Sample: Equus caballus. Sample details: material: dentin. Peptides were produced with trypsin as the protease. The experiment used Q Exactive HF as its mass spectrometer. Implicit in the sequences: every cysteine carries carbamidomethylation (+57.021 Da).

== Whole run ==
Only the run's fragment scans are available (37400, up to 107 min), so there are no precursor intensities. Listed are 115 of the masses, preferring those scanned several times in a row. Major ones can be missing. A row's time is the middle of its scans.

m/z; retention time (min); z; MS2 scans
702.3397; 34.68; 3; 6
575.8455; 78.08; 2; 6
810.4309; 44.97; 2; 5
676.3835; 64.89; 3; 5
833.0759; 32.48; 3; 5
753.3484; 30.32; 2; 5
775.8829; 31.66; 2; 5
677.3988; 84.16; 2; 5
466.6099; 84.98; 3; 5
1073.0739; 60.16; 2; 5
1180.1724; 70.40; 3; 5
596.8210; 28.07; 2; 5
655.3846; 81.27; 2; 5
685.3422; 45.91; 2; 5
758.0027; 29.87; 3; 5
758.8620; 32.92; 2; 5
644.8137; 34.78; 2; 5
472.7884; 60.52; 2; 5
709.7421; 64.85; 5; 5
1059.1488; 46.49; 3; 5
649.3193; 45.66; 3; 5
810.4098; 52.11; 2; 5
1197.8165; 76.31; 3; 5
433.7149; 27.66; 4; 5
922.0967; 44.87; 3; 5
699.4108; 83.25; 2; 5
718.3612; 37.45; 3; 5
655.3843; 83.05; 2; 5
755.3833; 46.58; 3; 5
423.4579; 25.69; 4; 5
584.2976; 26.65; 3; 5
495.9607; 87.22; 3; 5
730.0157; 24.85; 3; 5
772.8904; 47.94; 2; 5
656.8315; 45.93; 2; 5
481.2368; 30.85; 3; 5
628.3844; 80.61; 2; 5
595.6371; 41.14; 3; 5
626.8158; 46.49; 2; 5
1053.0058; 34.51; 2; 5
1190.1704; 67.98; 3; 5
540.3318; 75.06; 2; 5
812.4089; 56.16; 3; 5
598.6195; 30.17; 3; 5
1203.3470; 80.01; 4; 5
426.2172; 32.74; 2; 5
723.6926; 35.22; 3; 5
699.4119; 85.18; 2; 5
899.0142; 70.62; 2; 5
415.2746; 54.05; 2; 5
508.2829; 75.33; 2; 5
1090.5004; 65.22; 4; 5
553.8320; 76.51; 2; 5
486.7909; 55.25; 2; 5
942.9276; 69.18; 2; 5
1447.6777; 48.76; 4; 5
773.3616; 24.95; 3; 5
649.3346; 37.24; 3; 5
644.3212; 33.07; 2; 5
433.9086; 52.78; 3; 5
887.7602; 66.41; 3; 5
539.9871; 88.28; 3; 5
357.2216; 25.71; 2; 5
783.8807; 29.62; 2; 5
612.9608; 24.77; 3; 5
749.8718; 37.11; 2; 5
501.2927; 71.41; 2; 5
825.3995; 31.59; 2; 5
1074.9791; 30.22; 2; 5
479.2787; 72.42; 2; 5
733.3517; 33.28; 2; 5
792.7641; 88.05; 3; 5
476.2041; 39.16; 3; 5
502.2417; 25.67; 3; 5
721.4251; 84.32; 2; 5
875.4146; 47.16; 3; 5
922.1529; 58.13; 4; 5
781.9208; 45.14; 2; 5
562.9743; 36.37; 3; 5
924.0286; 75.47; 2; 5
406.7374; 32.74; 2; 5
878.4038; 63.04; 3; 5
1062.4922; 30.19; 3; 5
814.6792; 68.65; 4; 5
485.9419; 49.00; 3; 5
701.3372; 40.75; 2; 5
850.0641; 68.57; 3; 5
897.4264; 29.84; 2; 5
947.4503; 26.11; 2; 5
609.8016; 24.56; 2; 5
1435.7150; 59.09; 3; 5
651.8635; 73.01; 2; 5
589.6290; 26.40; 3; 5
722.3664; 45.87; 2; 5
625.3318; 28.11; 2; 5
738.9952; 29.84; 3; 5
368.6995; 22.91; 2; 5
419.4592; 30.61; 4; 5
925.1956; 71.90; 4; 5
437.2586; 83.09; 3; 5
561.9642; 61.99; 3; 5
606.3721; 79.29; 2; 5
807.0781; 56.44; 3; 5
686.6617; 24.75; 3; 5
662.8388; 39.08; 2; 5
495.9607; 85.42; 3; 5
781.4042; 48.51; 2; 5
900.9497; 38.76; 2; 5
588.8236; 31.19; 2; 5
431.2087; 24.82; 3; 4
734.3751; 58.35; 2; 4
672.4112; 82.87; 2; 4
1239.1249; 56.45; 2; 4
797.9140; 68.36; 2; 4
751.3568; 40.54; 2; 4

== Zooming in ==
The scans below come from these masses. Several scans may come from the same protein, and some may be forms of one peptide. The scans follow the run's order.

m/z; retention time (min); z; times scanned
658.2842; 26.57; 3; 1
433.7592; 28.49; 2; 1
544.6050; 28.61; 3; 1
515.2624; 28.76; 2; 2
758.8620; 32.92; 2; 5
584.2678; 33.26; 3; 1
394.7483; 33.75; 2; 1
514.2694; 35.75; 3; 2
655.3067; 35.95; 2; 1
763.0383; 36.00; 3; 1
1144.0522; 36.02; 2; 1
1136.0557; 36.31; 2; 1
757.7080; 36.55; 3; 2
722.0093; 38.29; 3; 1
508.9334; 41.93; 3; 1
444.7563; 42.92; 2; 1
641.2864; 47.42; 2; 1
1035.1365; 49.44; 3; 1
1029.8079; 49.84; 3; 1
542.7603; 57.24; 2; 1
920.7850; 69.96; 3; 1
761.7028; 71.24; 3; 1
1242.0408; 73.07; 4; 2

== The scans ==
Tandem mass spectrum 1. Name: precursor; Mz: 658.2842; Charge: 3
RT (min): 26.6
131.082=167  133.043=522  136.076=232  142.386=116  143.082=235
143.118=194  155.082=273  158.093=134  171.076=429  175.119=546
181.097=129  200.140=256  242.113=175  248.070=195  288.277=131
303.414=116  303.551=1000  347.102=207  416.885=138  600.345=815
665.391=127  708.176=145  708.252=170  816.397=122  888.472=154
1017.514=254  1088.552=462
Proposed sequence: SCCADYQAECKPQVTR (fairly high, 90%)
Assigned peaks:
131.082=167(?)  133.043=522(C(cam) immonium)  136.076=232(Y immonium)  142.386=116(?)  143.082=235(?)
143.118=194(?)  155.082=273(?)  158.093=134(y1-NH3)  171.076=429(?)  175.119=546(y1)
181.097=129(?)  200.140=256(?)  242.113=175(?)  248.070=195(b2)  288.277=131(?)
303.414=116(?)  303.551=1000(?)  347.102=207(internal CAD)  416.885=138(?)  600.345=815(y5)
665.391=127(?)  708.176=145(?)  708.252=170(?)  816.397=122(?)  888.472=154(y7)
1017.514=254(y8)  1088.552=462(y9)

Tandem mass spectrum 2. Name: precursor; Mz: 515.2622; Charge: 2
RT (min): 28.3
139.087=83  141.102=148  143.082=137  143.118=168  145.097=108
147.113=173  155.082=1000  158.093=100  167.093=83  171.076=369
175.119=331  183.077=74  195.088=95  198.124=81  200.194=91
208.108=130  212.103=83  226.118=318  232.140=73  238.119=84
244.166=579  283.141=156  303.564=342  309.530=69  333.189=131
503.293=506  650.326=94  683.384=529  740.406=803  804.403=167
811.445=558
Proposed sequence: GPAGPM[+15.9949]GLTGR (fairly high, 90%) / GPAGP[+15.9949]MGLTGR (very low, 5%)
Positional isomers that this scan does not fully resolve.
Assigned peaks, assuming the first:
139.087=83(?)  141.102=148(?)  143.082=137(?)  143.118=168(?)  145.097=108(?)
147.113=173(?)  155.082=1000(b2)  158.093=100(y1-NH3)  167.093=83(?)  171.076=369(?)
175.119=331(y1)  183.077=74(?)  195.088=95(?)  198.124=81(a3)  200.194=91(?)
208.108=130(b3-H2O)  212.103=83(?)  226.118=318(b3)  232.140=73(y2)  238.119=84(?)
244.166=579(?)  283.141=156(b4)  303.564=342(?)  309.530=69(?)  333.189=131(y3)
503.293=506(y5)  650.326=94(y6)  683.384=529(y7-CH4SO)  740.406=803(y8-CH4SO)  804.403=167(y8)
811.445=558(y9-CH4SO)

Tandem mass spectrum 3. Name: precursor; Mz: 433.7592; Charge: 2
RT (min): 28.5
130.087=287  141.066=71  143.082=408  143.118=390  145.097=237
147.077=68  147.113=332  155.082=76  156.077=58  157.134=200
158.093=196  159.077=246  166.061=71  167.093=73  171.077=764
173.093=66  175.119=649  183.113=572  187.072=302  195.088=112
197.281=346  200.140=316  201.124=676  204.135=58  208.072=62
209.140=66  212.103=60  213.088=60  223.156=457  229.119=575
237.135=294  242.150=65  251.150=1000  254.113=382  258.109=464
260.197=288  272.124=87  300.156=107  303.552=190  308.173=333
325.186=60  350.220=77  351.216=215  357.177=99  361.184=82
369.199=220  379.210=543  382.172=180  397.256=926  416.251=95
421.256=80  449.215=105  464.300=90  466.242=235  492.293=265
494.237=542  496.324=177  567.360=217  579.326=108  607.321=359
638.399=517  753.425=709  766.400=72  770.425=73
Proposed sequence: IDAAVHLK (high, 99%)
Assigned peaks:
130.087=287(y1-NH3)  141.066=71(?)  143.082=408(?)  143.118=390(?)  145.097=237(?)
147.077=68(?)  147.113=332(y1)  155.082=76(?)  156.077=58(?)  157.134=200(?)
158.093=196(?)  159.077=246(?)  166.061=71(?)  167.093=73(?)  171.077=764(?)
173.093=66(?)  175.119=649(?)  183.113=572(?)  187.072=302(?)  195.088=112(?)
197.281=346(?)  200.140=316(?)  201.124=676(a2)  204.135=58(?)  208.072=62(?)
209.140=66(?)  212.103=60(?)  213.088=60(?)  223.156=457(?)  229.119=575(b2)
237.135=294(?)  242.150=65(internal AAV)  251.150=1000(?)  254.113=382(?)  258.109=464(internal DAA)
260.197=288(y2)  272.124=87(?)  300.156=107(b3)  303.552=190(?)  308.173=333(internal AVH)
325.186=60(?)  350.220=77(internal VHL)  351.216=215(?)  357.177=99(internal DAAV)  361.184=82(?)
369.199=220(?)  379.210=543(internal AAVH)  382.172=180(?)  397.256=926(y3)  416.251=95(?)
421.256=80(internal AVHL)  449.215=105(?)  464.300=90(?)  466.242=235(?)  492.293=265(?)
494.237=542(?)  496.324=177(y4)  567.360=217(y5)  579.326=108(a6)  607.321=359(b6)
638.399=517(y6)  753.425=709(y7)  766.400=72(?)  770.425=73(?)

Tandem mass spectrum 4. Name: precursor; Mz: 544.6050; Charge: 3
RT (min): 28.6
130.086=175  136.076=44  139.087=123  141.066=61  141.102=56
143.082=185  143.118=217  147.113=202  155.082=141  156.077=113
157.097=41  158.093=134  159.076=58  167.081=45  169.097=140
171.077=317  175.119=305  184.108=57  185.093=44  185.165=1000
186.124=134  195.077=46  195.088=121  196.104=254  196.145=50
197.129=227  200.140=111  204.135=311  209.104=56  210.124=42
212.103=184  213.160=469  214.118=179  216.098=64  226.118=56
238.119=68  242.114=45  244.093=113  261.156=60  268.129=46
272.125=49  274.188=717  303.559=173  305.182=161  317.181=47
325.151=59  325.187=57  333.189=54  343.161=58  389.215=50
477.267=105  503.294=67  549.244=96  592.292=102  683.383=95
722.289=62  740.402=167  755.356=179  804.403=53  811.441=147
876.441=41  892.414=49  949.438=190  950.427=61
Proposed sequence: VLVNEQGHYDATTGK (high, 99%)
Assigned peaks:
130.086=175(y1-NH3)  136.076=44(Y immonium)  139.087=123(?)  141.066=61(?)  141.102=56(?)
143.082=185(?)  143.118=217(?)  147.113=202(y1)  155.082=141(?)  156.077=113(?)
157.097=41(?)  158.093=134(?)  159.076=58(?)  167.081=45(?)  169.097=140(?)
171.077=317(?)  175.119=305(?)  184.108=57(?)  185.093=44(?)  185.165=1000(a2)
186.124=134(y2-H2O)  195.077=46(?)  195.088=121(?)  196.104=254(?)  196.145=50(?)
197.129=227(?)  200.140=111(?)  204.135=311(y2)  209.104=56(?)  210.124=42(?)
212.103=184(?)  213.160=469(b2)  214.118=179(?)  216.098=64(?)  226.118=56(?)
238.119=68(?)  242.114=45(?)  244.093=113(?)  261.156=60(?)  268.129=46(?)
272.125=49(?)  274.188=717(?)  303.559=173(?)  305.182=161(y3)  317.181=47(?)
325.151=59(internal VNE-H2O)  325.187=57(?)  333.189=54(?)  343.161=58(internal VNE)  389.215=50(?)
477.267=105(y5)  503.294=67(?)  549.244=96(?)  592.292=102(y6)  683.383=95(?)
722.289=62(?)  740.402=167(b7)  755.356=179(y7)  804.403=53(?)  811.441=147(?)
876.441=41(?)  892.414=49(y8)  949.438=190(y9)  950.427=61(?)

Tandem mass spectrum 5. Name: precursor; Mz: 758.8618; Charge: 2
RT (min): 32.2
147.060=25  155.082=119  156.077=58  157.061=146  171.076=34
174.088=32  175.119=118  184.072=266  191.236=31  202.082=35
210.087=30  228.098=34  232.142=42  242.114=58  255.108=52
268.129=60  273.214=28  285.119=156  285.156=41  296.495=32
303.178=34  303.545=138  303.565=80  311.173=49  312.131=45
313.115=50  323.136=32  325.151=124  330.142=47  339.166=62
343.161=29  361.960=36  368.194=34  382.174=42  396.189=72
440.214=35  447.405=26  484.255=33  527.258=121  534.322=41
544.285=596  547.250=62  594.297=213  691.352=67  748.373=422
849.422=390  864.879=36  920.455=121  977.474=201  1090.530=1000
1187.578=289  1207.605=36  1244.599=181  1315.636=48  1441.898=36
Proposed sequence: no peptide assigned

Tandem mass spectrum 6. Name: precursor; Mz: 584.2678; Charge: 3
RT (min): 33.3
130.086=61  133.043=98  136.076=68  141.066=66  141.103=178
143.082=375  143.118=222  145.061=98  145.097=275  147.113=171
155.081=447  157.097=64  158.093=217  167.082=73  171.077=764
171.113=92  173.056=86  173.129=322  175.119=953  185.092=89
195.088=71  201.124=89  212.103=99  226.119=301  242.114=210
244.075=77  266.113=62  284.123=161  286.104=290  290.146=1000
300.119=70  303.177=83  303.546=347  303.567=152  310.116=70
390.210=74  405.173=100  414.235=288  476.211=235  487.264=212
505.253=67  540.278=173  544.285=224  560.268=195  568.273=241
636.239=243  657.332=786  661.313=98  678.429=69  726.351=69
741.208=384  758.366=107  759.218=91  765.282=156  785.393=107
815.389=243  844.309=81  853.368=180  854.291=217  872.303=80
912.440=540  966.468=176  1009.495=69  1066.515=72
Proposed sequence: N[+0.9840]GETGPQGPPGPTGPSGDK (medium, 80%)
Assigned peaks:
130.086=61(y1-NH3)  133.043=98(?)  136.076=68(?)  141.066=66(?)  141.103=178(?)
143.082=375(?)  143.118=222(?)  145.061=98(a2)  145.097=275(?)  147.113=171(y1)
155.081=447(?)  157.097=64(?)  158.093=217(?)  167.082=73(?)  171.077=764(?)
171.113=92(?)  173.056=86(b2)  173.129=322(?)  175.119=953(?)  185.092=89(?)
195.088=71(y4-NH3^2)  201.124=89(?)  212.103=99(?)  226.119=301(?)  242.114=210(?)
244.075=77(?)  266.113=62(?)  284.123=161(?)  286.104=290(?)  290.146=1000(?)
300.119=70(?)  303.177=83(?)  303.546=347(?)  303.567=152(?)  310.116=70(?)
390.210=74(?)  405.173=100(?)  414.235=288(?)  476.211=235(?)  487.264=212(?)
505.253=67(y11^2)  540.278=173(?)  544.285=224(?)  560.268=195(y6)  568.273=241(?)
636.239=243(?)  657.332=786(?)  661.313=98(y7)  678.429=69(?)  726.351=69(?)
741.208=384(?)  758.366=107(y8)  759.218=91(?)  765.282=156(?)  785.393=107(?)
815.389=243(y9)  844.309=81(?)  853.368=180(?)  854.291=217(?)  872.303=80(?)
912.440=540(y10)  966.468=176(?)  1009.495=69(y11)  1066.515=72(y12)

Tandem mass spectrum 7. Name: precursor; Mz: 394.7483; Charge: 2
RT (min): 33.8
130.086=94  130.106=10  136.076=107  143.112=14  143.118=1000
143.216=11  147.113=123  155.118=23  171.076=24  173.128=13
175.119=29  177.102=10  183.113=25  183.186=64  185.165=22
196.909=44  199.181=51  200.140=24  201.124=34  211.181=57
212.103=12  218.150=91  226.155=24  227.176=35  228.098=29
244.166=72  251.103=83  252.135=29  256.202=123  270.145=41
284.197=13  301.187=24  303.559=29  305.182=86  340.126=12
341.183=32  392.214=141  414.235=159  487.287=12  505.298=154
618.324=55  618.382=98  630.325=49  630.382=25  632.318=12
Proposed sequence: GLLLSASK (fairly high, 95%)
Assigned peaks:
130.086=94(y1-NH3)  130.106=10(?)  136.076=107(?)  143.112=14(?)  143.118=1000(a2)
143.216=11(?)  147.113=123(y1)  155.118=23(?)  171.076=24(?)  173.128=13(internal LS-CO)
175.119=29(?)  177.102=10(?)  183.113=25(internal LS-H2O)  183.186=64(?)  185.165=22(?)
196.909=44(?)  199.181=51(internal LL-CO)  200.140=24(?)  201.124=34(internal LS)  211.181=57(?)
212.103=12(?)  218.150=91(?)  226.155=24(?)  227.176=35(internal LL)  228.098=29(?)
244.166=72(?)  251.103=83(?)  252.135=29(?)  256.202=123(a3)  270.145=41(?)
284.197=13(b3)  301.187=24(?)  303.559=29(?)  305.182=86(y3)  340.126=12(?)
341.183=32(?)  392.214=141(y4)  414.235=159(?)  487.287=12(y5-H2O)  505.298=154(y5)
618.324=55(?)  618.382=98(y6)  630.325=49(?)  630.382=25(?)  632.318=12(?)

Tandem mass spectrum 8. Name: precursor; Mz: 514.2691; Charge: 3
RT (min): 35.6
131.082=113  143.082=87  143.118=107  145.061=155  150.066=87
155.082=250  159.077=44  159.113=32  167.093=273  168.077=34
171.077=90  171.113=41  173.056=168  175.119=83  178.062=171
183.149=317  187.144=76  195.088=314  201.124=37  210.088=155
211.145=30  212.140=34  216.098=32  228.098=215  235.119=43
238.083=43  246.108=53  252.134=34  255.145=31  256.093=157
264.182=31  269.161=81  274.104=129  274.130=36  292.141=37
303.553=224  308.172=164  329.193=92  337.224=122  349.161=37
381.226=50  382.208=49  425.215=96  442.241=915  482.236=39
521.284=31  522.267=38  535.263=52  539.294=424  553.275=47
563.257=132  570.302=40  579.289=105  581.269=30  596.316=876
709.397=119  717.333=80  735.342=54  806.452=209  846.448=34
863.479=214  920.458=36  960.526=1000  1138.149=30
Proposed sequence: DGTLGHPGPIGPP[+15.9949]GPR (medium, 75%)
Assigned peaks:
131.082=113(internal GT-CO)  143.082=87(internal P[+15.9949]G-CO)  143.118=107(internal LG-CO)  145.061=155(a2)  150.066=87(?)
155.082=250(internal PG)  159.077=44(internal GT)  159.113=32(?)  167.093=273(internal GH-CO)  168.077=34(?)
171.077=90(internal P[+15.9949]G)  171.113=41(internal LG)  173.056=168(b2)  175.119=83(y1)  178.062=171(?)
183.149=317(internal PI-CO)  187.144=76(?)  195.088=314(internal GH)  201.124=37(?)  210.088=155(?)
211.145=30(internal PI)  212.140=34(?)  216.098=32(?)  228.098=215(?)  235.119=43(internal HP)
238.083=43(?)  246.108=53(a3)  252.134=34(internal PGP)  255.145=31(y2-NH3)  256.093=157(b3-H2O)
264.182=31(?)  269.161=81(?)  274.104=129(b3)  274.130=36(?)  292.141=37(internal GHP)
303.553=224(?)  308.172=164(internal LGH)  329.193=92(y3)  337.224=122(?)  349.161=37(internal GHPG)
381.226=50(?)  382.208=49(?)  425.215=96(y4-NH3)  442.241=915(y4)  482.236=39(?)
521.284=31(?)  522.267=38(y5-NH3)  535.263=52(?)  539.294=424(y5)  553.275=47(a6)
563.257=132(b6-H2O)  570.302=40(?)  579.289=105(y6-NH3)  581.269=30(b6)  596.316=876(y6)
709.397=119(y7)  717.333=80(b8-H2O)  735.342=54(b8)  806.452=209(y8)  846.448=34(y9-NH3)
863.479=214(y9)  920.458=36(?)  960.526=1000(y10)  1138.149=30(?)

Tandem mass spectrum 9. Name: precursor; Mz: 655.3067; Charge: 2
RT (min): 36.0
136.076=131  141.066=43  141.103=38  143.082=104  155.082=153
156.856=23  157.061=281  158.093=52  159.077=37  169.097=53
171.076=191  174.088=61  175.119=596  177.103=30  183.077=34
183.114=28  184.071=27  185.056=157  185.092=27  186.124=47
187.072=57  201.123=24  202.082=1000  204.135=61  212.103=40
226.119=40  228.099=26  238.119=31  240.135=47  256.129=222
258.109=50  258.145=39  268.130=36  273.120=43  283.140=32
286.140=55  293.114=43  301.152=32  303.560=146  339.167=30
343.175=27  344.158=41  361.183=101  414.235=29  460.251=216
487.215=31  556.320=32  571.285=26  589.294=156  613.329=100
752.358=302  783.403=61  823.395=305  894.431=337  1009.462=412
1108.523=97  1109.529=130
Proposed sequence: SNVDAAYEVADR (high, 99%)
Assigned peaks:
136.076=131(Y immonium)  141.066=43(?)  141.103=38(?)  143.082=104(internal AA)  155.082=153(?)
156.856=23(?)  157.061=281(?)  158.093=52(y1-NH3)  159.077=37(internal DA-CO)  169.097=53(?)
171.076=191(?)  174.088=61(a2)  175.119=596(y1)  177.103=30(?)  183.077=34(?)
183.114=28(?)  184.071=27(b2-H2O)  185.056=157(b2-NH3)  185.092=27(?)  186.124=47(?)
187.072=57(internal DA)  201.123=24(?)  202.082=1000(b2)  204.135=61(?)  212.103=40(?)
226.119=40(?)  228.099=26(?)  238.119=31(?)  240.135=47(?)  256.129=222(?)
258.109=50(internal DAA)  258.145=39(?)  268.130=36(?)  273.120=43(y2-NH3)  283.140=32(b3-H2O)
286.140=55(internal VDA)  293.114=43(internal YE)  301.152=32(b3)  303.560=146(?)  339.167=30(?)
343.175=27(y3-H2O)  344.158=41(y3-NH3)  361.183=101(y3)  414.235=29(?)  460.251=216(y4)
487.215=31(b5)  556.320=32(?)  571.285=26(y5-H2O)  589.294=156(y5)  613.329=100(?)
752.358=302(y6)  783.403=61(?)  823.395=305(y7)  894.431=337(y8)  1009.462=412(y9)
1108.523=97(y10)  1109.529=130(y10 M+1)

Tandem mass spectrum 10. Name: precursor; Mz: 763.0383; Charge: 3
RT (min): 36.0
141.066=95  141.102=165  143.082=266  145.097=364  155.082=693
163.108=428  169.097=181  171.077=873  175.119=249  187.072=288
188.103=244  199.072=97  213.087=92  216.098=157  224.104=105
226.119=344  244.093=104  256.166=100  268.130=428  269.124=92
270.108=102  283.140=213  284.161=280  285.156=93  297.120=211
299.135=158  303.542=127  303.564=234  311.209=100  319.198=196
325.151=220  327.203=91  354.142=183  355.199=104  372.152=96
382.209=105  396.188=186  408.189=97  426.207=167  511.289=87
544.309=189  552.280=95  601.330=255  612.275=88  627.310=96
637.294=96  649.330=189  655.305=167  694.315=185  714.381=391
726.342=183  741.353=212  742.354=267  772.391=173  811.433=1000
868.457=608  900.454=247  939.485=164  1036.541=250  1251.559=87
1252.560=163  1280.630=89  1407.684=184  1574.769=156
Proposed sequence: unknown

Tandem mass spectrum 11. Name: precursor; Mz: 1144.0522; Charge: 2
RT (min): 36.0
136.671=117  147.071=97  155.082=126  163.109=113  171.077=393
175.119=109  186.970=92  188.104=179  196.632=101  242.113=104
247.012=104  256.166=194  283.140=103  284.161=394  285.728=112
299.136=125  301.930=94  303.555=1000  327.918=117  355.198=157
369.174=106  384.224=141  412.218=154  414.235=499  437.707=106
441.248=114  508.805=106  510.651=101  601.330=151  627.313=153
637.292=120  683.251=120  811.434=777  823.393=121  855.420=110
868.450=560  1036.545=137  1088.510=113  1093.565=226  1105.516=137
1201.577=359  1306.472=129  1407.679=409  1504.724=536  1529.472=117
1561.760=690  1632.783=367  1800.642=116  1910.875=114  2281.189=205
Proposed sequence: GEGGAP[+15.9949]GIAGPP[+15.9949]GGSGPAGPP[+15.9949]GP[+15.9949]QGVK (very low, 35%)
Assigned peaks:
136.671=117(?)  147.071=97(?)  155.082=126(internal GP)  163.109=113(?)  171.077=393(internal P[+15.9949]G)
175.119=109(?)  186.970=92(?)  188.104=179(?)  196.632=101(?)  242.113=104(internal P[+15.9949]Q)
247.012=104(?)  256.166=194(?)  283.140=103(internal GPAG)  284.161=394(internal P[+15.9949]GI)  285.728=112(?)
299.136=125(internal GP[+15.9949]Q)  301.930=94(?)  303.555=1000(?)  327.918=117(?)  355.198=157(internal AP[+15.9949]GI)
369.174=106(?)  384.224=141(?)  412.218=154(internal P[+15.9949]GIAG)  414.235=499(y4-NH3)  437.707=106(?)
441.248=114(?)  508.805=106(?)  510.651=101(?)  601.330=151(y6)  627.313=153(?)
637.292=120(b8-H2O)  683.251=120(?)  811.434=777(y8)  823.393=121(?)  855.420=110(?)
868.450=560(y9)  1036.545=137(y11)  1088.510=113(?)  1093.565=226(y12)  1105.516=137(?)
1201.577=359(?)  1306.472=129(?)  1407.679=409(y16)  1504.724=536(y17)  1529.472=117(?)
1561.760=690(y18)  1632.783=367(y19)  1800.642=116(?)  1910.875=114(?)  2281.189=205(?)

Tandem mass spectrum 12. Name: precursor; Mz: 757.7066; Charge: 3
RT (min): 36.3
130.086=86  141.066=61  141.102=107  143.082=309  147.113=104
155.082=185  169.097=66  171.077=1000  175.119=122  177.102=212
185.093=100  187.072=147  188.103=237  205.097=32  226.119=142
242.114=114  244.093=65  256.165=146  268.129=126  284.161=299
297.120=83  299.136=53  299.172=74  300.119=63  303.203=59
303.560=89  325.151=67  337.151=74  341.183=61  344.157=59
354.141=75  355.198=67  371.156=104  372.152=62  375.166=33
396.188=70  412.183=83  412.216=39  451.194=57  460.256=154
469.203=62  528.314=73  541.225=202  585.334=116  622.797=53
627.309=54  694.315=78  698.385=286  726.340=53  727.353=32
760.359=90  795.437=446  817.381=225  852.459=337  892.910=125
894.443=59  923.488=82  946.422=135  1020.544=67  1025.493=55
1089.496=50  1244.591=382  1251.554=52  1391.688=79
Proposed sequence: GEGGAP[+15.9949]GIAGPP[+15.9949]GGSGPAGPP[+15.9949]GPQGVK (low, 50%)
Assigned peaks:
130.086=86(y1-NH3)  141.066=61(?)  141.102=107(?)  143.082=309(?)  147.113=104(y1)
155.082=185(?)  169.097=66(?)  171.077=1000(?)  175.119=122(?)  177.102=212(?)
185.093=100(?)  187.072=147(b2)  188.103=237(?)  205.097=32(?)  226.119=142(internal AGP)
242.114=114(internal GAP[+15.9949])  244.093=65(b3)  256.165=146(?)  268.129=126(internal GPP[+15.9949])  284.161=299(internal P[+15.9949]GI)
297.120=83(?)  299.136=53(internal GGAP[+15.9949])  299.172=74(internal GIAG)  300.119=63(?)  303.203=59(y3)
303.560=89(?)  325.151=67(internal GPP[+15.9949]G)  337.151=74(?)  341.183=61(y7-NH3^2)  344.157=59(a5)
354.141=75(b5-H2O)  355.198=67(internal AP[+15.9949]GI)  371.156=104(?)  372.152=62(b5)  375.166=33(?)
396.188=70(internal P[+15.9949]GPQ)  412.183=83(internal PP[+15.9949]GGS)  412.216=39(internal P[+15.9949]GIAG)  451.194=57(?)  460.256=154(?)
469.203=62(internal PP[+15.9949]GGSG)  528.314=73(y5)  541.225=202(?)  585.334=116(y6)  622.797=53(?)
627.309=54(?)  694.315=78(?)  698.385=286(y7)  726.340=53(b9)  727.353=32(?)
760.359=90(?)  795.437=446(y8)  817.381=225(?)  852.459=337(y9)  892.910=125(?)
894.443=59(?)  923.488=82(y10)  946.422=135(?)  1020.544=67(y11)  1025.493=55(?)
1089.496=50(b14-H2O)  1244.591=382(?)  1251.554=52(b16)  1391.688=79(y16)

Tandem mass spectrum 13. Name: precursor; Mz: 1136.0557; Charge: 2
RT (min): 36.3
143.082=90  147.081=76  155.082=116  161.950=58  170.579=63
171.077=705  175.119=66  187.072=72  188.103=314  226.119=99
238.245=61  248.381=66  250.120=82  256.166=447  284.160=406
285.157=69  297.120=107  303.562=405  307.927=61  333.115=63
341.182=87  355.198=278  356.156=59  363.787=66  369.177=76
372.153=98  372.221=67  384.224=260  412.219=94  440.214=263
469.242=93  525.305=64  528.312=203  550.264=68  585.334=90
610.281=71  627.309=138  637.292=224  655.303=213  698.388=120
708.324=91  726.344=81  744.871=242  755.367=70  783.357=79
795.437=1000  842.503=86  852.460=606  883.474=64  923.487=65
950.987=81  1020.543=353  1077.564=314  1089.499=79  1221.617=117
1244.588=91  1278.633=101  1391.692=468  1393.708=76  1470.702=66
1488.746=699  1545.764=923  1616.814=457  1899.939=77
Proposed sequence: GEGGAP[+15.9949]GIAGPP[+15.9949]GGSGPAGPP[+15.9949]GPQGVK (medium, 70%)
Assigned peaks:
143.082=90(internal P[+15.9949]G-CO)  147.081=76(?)  155.082=116(internal GP)  161.950=58(?)  170.579=63(?)
171.077=705(internal P[+15.9949]G)  175.119=66(?)  187.072=72(b2)  188.103=314(?)  226.119=99(internal PQ)
238.245=61(?)  248.381=66(?)  250.120=82(?)  256.166=447(?)  284.160=406(internal P[+15.9949]GI)
285.157=69(internal QGV)  297.120=107(?)  303.562=405(?)  307.927=61(?)  333.115=63(?)
341.182=87(?)  355.198=278(internal AP[+15.9949]GI)  356.156=59(?)  363.787=66(?)  369.177=76(?)
372.153=98(b5)  372.221=67(?)  384.224=260(?)  412.219=94(internal P[+15.9949]GIAG)  440.214=263(?)
469.242=93(?)  525.305=64(?)  528.312=203(y5)  550.264=68(internal PP[+15.9949]GPQG)  585.334=90(y6)
610.281=71(?)  627.309=138(a8)  637.292=224(b8-H2O)  655.303=213(b8)  698.388=120(y7)
708.324=91(b9-H2O)  726.344=81(b9)  744.871=242(y17^2)  755.367=70(a10)  783.357=79(b10)
795.437=1000(y8)  842.503=86(?)  852.460=606(y9)  883.474=64(?)  923.487=65(y10)
950.987=81(?)  1020.543=353(y11)  1077.564=314(y12)  1089.499=79(b14-H2O)  1221.617=117(y14)
1244.588=91(?)  1278.633=101(y15)  1391.692=468(y16)  1393.708=76(?)  1470.702=66(?)
1488.746=699(y17)  1545.764=923(y18)  1616.814=457(y19)  1899.939=77(y22)

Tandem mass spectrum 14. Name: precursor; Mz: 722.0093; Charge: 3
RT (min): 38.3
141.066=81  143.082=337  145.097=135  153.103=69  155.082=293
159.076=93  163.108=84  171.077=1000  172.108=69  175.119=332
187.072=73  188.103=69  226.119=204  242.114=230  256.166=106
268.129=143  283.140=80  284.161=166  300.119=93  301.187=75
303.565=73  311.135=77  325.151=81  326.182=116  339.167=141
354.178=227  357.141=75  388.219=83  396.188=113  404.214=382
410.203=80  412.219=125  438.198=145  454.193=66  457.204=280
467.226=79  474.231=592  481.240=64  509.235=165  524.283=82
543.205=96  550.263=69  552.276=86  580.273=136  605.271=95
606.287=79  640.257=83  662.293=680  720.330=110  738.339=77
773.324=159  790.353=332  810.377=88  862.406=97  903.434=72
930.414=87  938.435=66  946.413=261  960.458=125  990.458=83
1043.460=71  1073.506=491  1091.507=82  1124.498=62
Proposed sequence: GPAGAP[+15.9949]GPP[+15.9949]GAAGTP[+15.9949]GLQGMP[+15.9949]GER (medium, 65%) / GPAGAPGP[+15.9949]P[+15.9949]GAAGTP[+15.9949]GLQGMP[+15.9949]GER (very low, 5%)
Positional isomers that this scan does not fully resolve.
Assigned peaks, assuming the first:
141.066=81(internal GT-H2O)  143.082=337(internal AA)  145.097=135(?)  153.103=69(?)  155.082=293(b2)
159.076=93(internal GT)  163.108=84(?)  171.077=1000(internal P[+15.9949]G)  172.108=69(?)  175.119=332(y1)
187.072=73(internal GE)  188.103=69(?)  226.119=204(b3)  242.114=230(internal GAP[+15.9949])  256.166=106(?)
268.129=143(internal P[+15.9949]GP)  283.140=80(b4)  284.161=166(internal P[+15.9949]GL)  300.119=93(internal P[+15.9949]GE)  301.187=75(?)
303.565=73(?)  311.135=77(?)  325.151=81(internal GPP[+15.9949]G)  326.182=116(a5)  339.167=141(internal AP[+15.9949]GP)
354.178=227(b5)  357.141=75(?)  388.219=83(?)  396.188=113(?)  404.214=382(?)
410.203=80(internal PAGAP[+15.9949])  412.219=125(internal P[+15.9949]GLQ)  438.198=145(internal P[+15.9949]GPP[+15.9949]G)  454.193=66(?)  457.204=280(y4-NH3)
467.226=79(b6)  474.231=592(y4)  481.240=64(?)  509.235=165(internal P[+15.9949]GPP[+15.9949]GA)  524.283=82(?)
543.205=96(?)  550.263=69(?)  552.276=86(?)  580.273=136(?)  605.271=95(y5)
606.287=79(?)  640.257=83(?)  662.293=680(y6)  720.330=110(?)  738.339=77(?)
773.324=159(y7-NH3)  790.353=332(y7)  810.377=88(?)  862.406=97(b11)  903.434=72(y8)
930.414=87(?)  938.435=66(?)  946.413=261(?)  960.458=125(y9)  990.458=83(b13)
1043.460=71(?)  1073.506=491(y10)  1091.507=82(b14)  1124.498=62(?)

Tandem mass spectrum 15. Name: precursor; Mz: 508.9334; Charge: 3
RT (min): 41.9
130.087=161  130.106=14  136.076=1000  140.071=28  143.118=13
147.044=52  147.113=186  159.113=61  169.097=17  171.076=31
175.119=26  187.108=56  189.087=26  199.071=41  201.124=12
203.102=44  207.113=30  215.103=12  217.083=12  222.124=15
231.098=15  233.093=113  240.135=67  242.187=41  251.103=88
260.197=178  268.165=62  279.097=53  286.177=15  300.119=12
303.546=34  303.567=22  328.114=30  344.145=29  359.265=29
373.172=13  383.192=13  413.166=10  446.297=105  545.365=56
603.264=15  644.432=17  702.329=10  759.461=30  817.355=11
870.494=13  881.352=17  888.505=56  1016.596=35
Proposed sequence: YDTEKEDVVSVLK (high, 99%)
Assigned peaks:
130.087=161(y1-NH3)  130.106=14(?)  136.076=1000(Y immonium)  140.071=28(?)  143.118=13(?)
147.044=52(?)  147.113=186(y1)  159.113=61(internal VS-CO)  169.097=17(internal VS-H2O)  171.076=31(?)
175.119=26(?)  187.108=56(internal VS)  189.087=26(internal DT-CO)  199.071=41(internal DT-H2O)  201.124=12(?)
203.102=44(internal TE-CO)  207.113=30(?)  215.103=12(internal DV)  217.083=12(internal DT)  222.124=15(?)
231.098=15(internal TE)  233.093=113(?)  240.135=67(?)  242.187=41(y2-H2O)  251.103=88(a2)
260.197=178(y2)  268.165=62(internal VVS-H2O)  279.097=53(b2)  286.177=15(internal VVS)  300.119=12(?)
303.546=34(?)  303.567=22(?)  328.114=30(?)  344.145=29(internal EDV)  359.265=29(y3)
373.172=13(internal KED)  383.192=13(?)  413.166=10(?)  446.297=105(y4)  545.365=56(y5)
603.264=15(?)  644.432=17(y6)  702.329=10(?)  759.461=30(y7)  817.355=11(?)
870.494=13(y8-H2O)  881.352=17(b7)  888.505=56(y8)  1016.596=35(y9)

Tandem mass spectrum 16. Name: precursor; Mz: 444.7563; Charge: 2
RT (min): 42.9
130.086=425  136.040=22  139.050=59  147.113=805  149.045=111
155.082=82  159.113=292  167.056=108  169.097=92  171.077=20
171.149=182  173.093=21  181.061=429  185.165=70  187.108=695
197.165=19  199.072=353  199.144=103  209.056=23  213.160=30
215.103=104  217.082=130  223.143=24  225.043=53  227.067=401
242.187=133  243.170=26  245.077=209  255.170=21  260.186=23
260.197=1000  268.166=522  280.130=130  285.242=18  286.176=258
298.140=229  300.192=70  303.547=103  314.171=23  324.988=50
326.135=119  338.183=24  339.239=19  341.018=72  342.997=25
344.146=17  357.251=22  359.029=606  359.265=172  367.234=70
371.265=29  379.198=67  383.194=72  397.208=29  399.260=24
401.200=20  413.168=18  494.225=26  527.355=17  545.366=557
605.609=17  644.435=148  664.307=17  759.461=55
Compared with scan 15, this peptide measures about 636.28 Da lighter. Recurring here: scan 15's y1, y2, y3, y5, y6 and y7. Moved by the same mass: that scan's b7 to 245.077 (b2 here).
Proposed sequence: EDVVSVLK (high, 98%)
Assigned peaks:
130.086=425(y1-NH3)  136.040=22(?)  139.050=59(?)  147.113=805(y1)  149.045=111(?)
155.082=82(?)  159.113=292(internal VS-CO)  167.056=108(?)  169.097=92(internal VS-H2O)  171.077=20(?)
171.149=182(internal VV-CO)  173.093=21(?)  181.061=429(?)  185.165=70(internal VL-CO)  187.108=695(internal VS)
197.165=19(?)  199.072=353(?)  199.144=103(internal VV)  209.056=23(?)  213.160=30(internal VL)
215.103=104(internal DV)  217.082=130(a2)  223.143=24(?)  225.043=53(?)  227.067=401(b2-H2O)
242.187=133(y2-H2O)  243.170=26(y2-NH3)  245.077=209(b2)  255.170=21(?)  260.186=23(?)
260.197=1000(y2)  268.166=522(internal VVS-H2O)  280.130=130(?)  285.242=18(?)  286.176=258(internal VVS)
298.140=229(?)  300.192=70(internal SVL)  303.547=103(?)  314.171=23(internal DVV)  324.988=50(?)
326.135=119(b3-H2O)  338.183=24(?)  339.239=19(?)  341.018=72(?)  342.997=25(?)
344.146=17(b3)  357.251=22(?)  359.029=606(?)  359.265=172(y3)  367.234=70(?)
371.265=29(?)  379.198=67(?)  383.194=72(?)  397.208=29(?)  399.260=24(internal VSVL)
401.200=20(internal DVVS)  413.168=18(?)  494.225=26(?)  527.355=17(y5-H2O)  545.366=557(y5)
605.609=17(?)  644.435=148(y6)  664.307=17(?)  759.461=55(y7)

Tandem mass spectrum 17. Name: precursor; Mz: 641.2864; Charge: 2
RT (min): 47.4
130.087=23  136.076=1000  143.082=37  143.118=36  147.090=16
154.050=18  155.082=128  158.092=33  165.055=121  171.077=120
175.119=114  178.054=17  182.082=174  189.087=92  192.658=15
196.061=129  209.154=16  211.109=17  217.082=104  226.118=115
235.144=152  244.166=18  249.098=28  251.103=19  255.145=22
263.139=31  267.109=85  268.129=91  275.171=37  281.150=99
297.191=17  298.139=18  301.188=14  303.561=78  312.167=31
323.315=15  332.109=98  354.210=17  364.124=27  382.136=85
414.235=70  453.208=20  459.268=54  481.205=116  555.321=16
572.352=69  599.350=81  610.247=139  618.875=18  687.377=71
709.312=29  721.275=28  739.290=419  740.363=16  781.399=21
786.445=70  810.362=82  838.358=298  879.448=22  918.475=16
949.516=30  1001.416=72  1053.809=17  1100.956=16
Proposed sequence: HEDVEEVYVY (high, 99%)
Assigned peaks:
130.087=23(?)  136.076=1000(Y immonium)  143.082=37(?)  143.118=36(?)  147.090=16(?)
154.050=18(?)  155.082=128(?)  158.092=33(?)  165.055=121(?)  171.077=120(?)
175.119=114(?)  178.054=17(?)  182.082=174(y1)  189.087=92(?)  192.658=15(?)
196.061=129(?)  209.154=16(?)  211.109=17(?)  217.082=104(?)  226.118=115(?)
235.144=152(?)  244.166=18(?)  249.098=28(b2-H2O)  251.103=19(?)  255.145=22(?)
263.139=31(y2-H2O)  267.109=85(b2)  268.129=91(?)  275.171=37(?)  281.150=99(y2)
297.191=17(?)  298.139=18(?)  301.188=14(?)  303.561=78(?)  312.167=31(?)
323.315=15(?)  332.109=98(?)  354.210=17(?)  364.124=27(b3-H2O)  382.136=85(b3)
414.235=70(?)  453.208=20(a4)  459.268=54(?)  481.205=116(b4)  555.321=16(?)
572.352=69(?)  599.350=81(?)  610.247=139(b5)  618.875=18(?)  687.377=71(?)
709.312=29(?)  721.275=28(b6-H2O)  739.290=419(b6)  740.363=16(?)  781.399=21(?)
786.445=70(?)  810.362=82(a7)  838.358=298(b7)  879.448=22(?)  918.475=16(?)
949.516=30(?)  1001.416=72(b8)  1053.809=17(?)  1100.956=16(?)

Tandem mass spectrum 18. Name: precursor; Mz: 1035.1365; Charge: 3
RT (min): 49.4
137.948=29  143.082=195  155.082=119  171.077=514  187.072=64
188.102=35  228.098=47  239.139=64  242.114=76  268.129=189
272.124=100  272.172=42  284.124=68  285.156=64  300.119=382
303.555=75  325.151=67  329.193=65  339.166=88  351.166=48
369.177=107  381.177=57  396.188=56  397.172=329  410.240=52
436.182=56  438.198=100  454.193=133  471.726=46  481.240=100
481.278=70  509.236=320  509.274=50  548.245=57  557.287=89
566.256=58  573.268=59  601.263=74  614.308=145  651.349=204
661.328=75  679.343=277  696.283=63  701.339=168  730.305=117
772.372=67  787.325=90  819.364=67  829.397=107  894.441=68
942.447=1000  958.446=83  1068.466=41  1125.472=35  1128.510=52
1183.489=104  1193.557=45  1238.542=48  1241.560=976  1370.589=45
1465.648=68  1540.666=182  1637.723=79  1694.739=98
Proposed sequence: unidentified

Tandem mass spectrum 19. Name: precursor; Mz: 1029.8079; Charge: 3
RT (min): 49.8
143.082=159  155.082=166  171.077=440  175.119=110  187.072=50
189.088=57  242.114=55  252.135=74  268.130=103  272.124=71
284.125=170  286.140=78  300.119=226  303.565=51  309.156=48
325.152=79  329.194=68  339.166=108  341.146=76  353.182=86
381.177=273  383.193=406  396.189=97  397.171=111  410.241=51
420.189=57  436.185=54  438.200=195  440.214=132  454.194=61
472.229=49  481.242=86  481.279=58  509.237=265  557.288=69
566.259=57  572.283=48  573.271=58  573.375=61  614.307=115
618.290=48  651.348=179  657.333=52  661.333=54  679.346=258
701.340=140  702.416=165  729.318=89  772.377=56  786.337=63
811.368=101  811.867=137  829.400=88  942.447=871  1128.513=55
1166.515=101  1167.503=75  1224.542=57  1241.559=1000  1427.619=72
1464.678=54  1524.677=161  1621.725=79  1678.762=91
Proposed sequence: GP[+15.9949]P[+15.9949]GPAGAPGPQGFQGNP[+15.9949]GEP[+15.9949]GEP[+15.9949]GVSGPMGPR (very low, 20%) / GP[+15.9949]P[+15.9949]GPAGAP[+15.9949]GPQGFQGNP[+15.9949]GEPGEP[+15.9949]GVSGPMGPR (very low, 10%)
Positional isomers that this scan does not fully resolve.
Assigned peaks, assuming the first:
143.082=159(a2)  155.082=166(?)  171.077=440(b2)  175.119=110(y1)  187.072=50(?)
189.088=57(?)  242.114=55(internal SGP)  252.135=74(internal PGP)  268.130=103(internal P[+15.9949]GP)  272.124=71(?)
284.125=170(b3)  286.140=78(?)  300.119=226(internal P[+15.9949]GE)  303.565=51(?)  309.156=48(?)
325.152=79(?)  329.194=68(y3)  339.166=108(internal P[+15.9949]GPA)  341.146=76(b4)  353.182=86(?)
381.177=273(internal P[+15.9949]P[+15.9949]GP)  383.193=406(?)  396.189=97(internal P[+15.9949]GPAG)  397.171=111(?)  410.241=51(?)
420.189=57(b5-H2O)  436.185=54(?)  438.200=195(b5)  440.214=132(?)  454.194=61(?)
472.229=49(?)  481.242=86(a6)  481.279=58(?)  509.237=265(b6)  557.288=69(y5)
566.259=57(b7)  572.283=48(?)  573.271=58(?)  573.375=61(?)  614.307=115(y6)
618.290=48(?)  651.348=179(?)  657.333=52(?)  661.333=54(?)  679.346=258(?)
701.340=140(y7)  702.416=165(?)  729.318=89(?)  772.377=56(?)  786.337=63(?)
811.368=101(?)  811.867=137(?)  829.400=88(?)  942.447=871(?)  1128.513=55(?)
1166.515=101(?)  1167.503=75(?)  1224.542=57(?)  1241.559=1000(?)  1427.619=72(?)
1464.678=54(?)  1524.677=161(?)  1621.725=79(?)  1678.762=91(?)

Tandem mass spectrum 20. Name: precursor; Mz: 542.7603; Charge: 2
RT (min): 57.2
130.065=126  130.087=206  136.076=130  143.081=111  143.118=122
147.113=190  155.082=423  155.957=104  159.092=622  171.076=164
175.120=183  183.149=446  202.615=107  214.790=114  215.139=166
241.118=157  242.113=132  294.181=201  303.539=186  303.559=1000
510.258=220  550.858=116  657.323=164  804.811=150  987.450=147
Proposed sequence: PGSWFSEFK (high, 99%)
Assigned peaks:
130.065=126(?)  130.087=206(y1-NH3)  136.076=130(?)  143.081=111(?)  143.118=122(?)
147.113=190(y1)  155.082=423(b2)  155.957=104(?)  159.092=622(W immonium)  171.076=164(?)
175.120=183(?)  183.149=446(?)  202.615=107(?)  214.790=114(?)  215.139=166(?)
241.118=157(?)  242.113=132(b3)  294.181=201(y2)  303.539=186(?)  303.559=1000(?)
510.258=220(y4)  550.858=116(?)  657.323=164(y5)  804.811=150(?)  987.450=147(y8)

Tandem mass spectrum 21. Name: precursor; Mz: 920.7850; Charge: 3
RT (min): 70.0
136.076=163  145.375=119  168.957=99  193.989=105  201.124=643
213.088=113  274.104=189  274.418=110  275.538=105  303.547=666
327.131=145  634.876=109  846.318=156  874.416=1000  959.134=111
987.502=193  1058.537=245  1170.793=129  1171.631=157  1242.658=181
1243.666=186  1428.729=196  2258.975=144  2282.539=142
Proposed sequence: NISEGFSGIPDN[+0.9840]VDAALALPAHSYSGR at M+1 (very low, 30%) / N[+0.9840]ISEGFSGIPDNVDAALALPAHSYSGR at M+1 (very low, 25%) / NISEGFSGIPDNVDAALALPAHSYSGR at M+2 (very low, 5%)
Either deamidation, or the instrument picked a heavier isotope.
Assigned peaks, assuming the first:
136.076=163(Y immonium)  145.375=119(?)  168.957=99(?)  193.989=105(?)  201.124=643(?)
213.088=113(?)  274.104=189(internal SEG)  274.418=110(?)  275.538=105(?)  303.547=666(?)
327.131=145(?)  634.876=109(?)  846.318=156(?)  874.416=1000(y8)  959.134=111(?)
987.502=193(y9)  1058.537=245(y10)  1170.793=129(?)  1171.631=157(y11)  1242.658=181(y12)
1243.666=186(y12 M+1)  1428.729=196(y14)  2258.975=144(?)  2282.539=142(?)

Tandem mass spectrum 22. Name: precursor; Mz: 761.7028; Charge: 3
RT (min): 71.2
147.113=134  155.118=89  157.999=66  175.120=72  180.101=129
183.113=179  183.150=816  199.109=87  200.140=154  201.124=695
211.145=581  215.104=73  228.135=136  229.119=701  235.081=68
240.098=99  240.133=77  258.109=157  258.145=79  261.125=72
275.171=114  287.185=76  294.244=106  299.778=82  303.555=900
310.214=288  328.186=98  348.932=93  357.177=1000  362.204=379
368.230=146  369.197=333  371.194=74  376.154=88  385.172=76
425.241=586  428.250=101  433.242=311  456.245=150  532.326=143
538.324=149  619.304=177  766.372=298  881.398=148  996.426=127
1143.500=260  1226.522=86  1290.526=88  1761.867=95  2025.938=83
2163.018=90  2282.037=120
Proposed sequence: VEQVPIVDIM[+15.9949]FN[+0.9840]DFGEASQK (fairly high, 90%) / VEQVP[+15.9949]IVDIMFN[+0.9840]DFGEASQK (very low, 5%)
Positional isomers that this scan does not fully resolve.
Assigned peaks, assuming the first:
147.113=134(y1)  155.118=89(?)  157.999=66(?)  175.120=72(?)  180.101=129(?)
183.113=179(?)  183.150=816(internal PI-CO)  199.109=87(?)  200.140=154(internal QV-CO)  201.124=695(a2)
211.145=581(internal PI)  215.104=73(internal VD)  228.135=136(internal QV)  229.119=701(b2)  235.081=68(?)
240.098=99(internal EQ-H2O)  240.133=77(?)  258.109=157(internal EQ)  258.145=79(y2-NH3)  261.125=72(internal IM[+15.9949])
275.171=114(y2)  287.185=76(?)  294.244=106(?)  299.778=82(?)  303.555=900(?)
310.214=288(internal VPI)  328.186=98(internal IVD)  348.932=93(?)  357.177=1000(b3)  362.204=379(y3)
368.230=146(?)  369.197=333(?)  371.194=74(?)  376.154=88(internal DIM[+15.9949])  385.172=76(?)
425.241=586(internal PIVD)  428.250=101(a4)  433.242=311(y4)  456.245=150(b4)  532.326=143(?)
538.324=149(internal PIVDI)  619.304=177(y6)  766.372=298(y7)  881.398=148(y8)  996.426=127(y9)
1143.500=260(y10)  1226.522=86(?)  1290.526=88(y11)  1761.867=95(?)  2025.938=83(?)
2163.018=90(?)  2282.037=120(?)

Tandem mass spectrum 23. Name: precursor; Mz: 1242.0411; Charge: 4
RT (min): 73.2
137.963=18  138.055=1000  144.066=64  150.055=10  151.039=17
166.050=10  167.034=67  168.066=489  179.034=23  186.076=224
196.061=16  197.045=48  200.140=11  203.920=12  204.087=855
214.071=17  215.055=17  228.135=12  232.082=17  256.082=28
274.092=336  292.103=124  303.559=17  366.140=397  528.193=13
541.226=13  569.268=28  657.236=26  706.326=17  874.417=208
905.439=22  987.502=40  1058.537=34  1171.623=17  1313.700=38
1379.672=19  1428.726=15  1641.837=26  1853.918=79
Proposed sequence: unknown

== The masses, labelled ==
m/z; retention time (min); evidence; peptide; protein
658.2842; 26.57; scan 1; SCCADYQAECKPQVTR; VTN
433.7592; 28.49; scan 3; IDAAVHLK; MMP20
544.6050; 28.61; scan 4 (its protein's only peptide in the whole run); VLVNEQGHYDATTGK; C1QTNF5 (rests on one peptide)
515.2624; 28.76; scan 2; GPAGPM[+15.9949]GLTGR (site uncertain); COL5A1
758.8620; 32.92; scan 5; unknown; -
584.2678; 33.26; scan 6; N[+0.9840]GETGPQGPPGPTGPSGDK (uncertain); COL3A1, if the peptide is right
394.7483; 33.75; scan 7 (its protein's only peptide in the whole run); GLLLSASK; SEC14L2 (rests on one peptide)
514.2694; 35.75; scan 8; DGTLGHPGPIGPP[+15.9949]GPR (uncertain); COL3A1, if the peptide is right
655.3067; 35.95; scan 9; SNVDAAYEVADR; MMP20
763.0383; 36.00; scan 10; unknown; -
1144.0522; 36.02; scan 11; GEGGAP[+15.9949]GIAGPP[+15.9949]GGSGPAGPP[+15.9949]GP[+15.9949]QGVK (only a guess); COL3A1, if the peptide is right
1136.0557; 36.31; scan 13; GEGGAP[+15.9949]GIAGPP[+15.9949]GGSGPAGPP[+15.9949]GPQGVK (uncertain); COL3A1, if the peptide is right
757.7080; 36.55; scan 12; GEGGAP[+15.9949]GIAGPP[+15.9949]GGSGPAGPP[+15.9949]GPQGVK (uncertain); COL3A1, if the peptide is right
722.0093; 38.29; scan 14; GPAGAP[+15.9949]GPP[+15.9949]GAAGTP[+15.9949]GLQGMP[+15.9949]GER (uncertain); COL3A1, if the peptide is right
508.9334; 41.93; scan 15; YDTEKEDVVSVLK; MMP20
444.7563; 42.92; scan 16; EDVVSVLK; MMP20
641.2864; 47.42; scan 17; HEDVEEVYVY; C1QTNF3
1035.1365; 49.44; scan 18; unknown; -
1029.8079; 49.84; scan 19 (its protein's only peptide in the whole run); GP[+15.9949]P[+15.9949]GPAGAPGPQGFQGNP[+15.9949]GEP[+15.9949]GEP[+15.9949]GVSGPMGPR (only a guess); COL2A1, if the peptide is right (rests on one peptide)
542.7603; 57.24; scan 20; PGSWFSEFK; COL5A1
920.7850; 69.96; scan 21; NISEGFSGIPDN[+0.9840]VDAALALPAHSYSGR at M+1 (only a guess); VTN, if the peptide is right
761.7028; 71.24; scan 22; VEQVPIVDIM[+15.9949]FN[+0.9840]DFGEASQK (site uncertain); COL5A1
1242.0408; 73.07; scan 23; unknown; -

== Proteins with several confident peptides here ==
- Scans 2, 20 and 22: 3 peptides of Collagen type V alpha 1 chain (COL5A1, A0A5F5PRZ7). These scans cover residues 564-574, 1705-1713 and 1812-1831 of its 1843 residues.
- Scans 3, 9, 15 and 16: 4 peptides of Matrix metallopeptidase 20 (MMP20, F7BFH0). These scans cover residues 345-356, 394-401 and 464-476 of its 483 residues.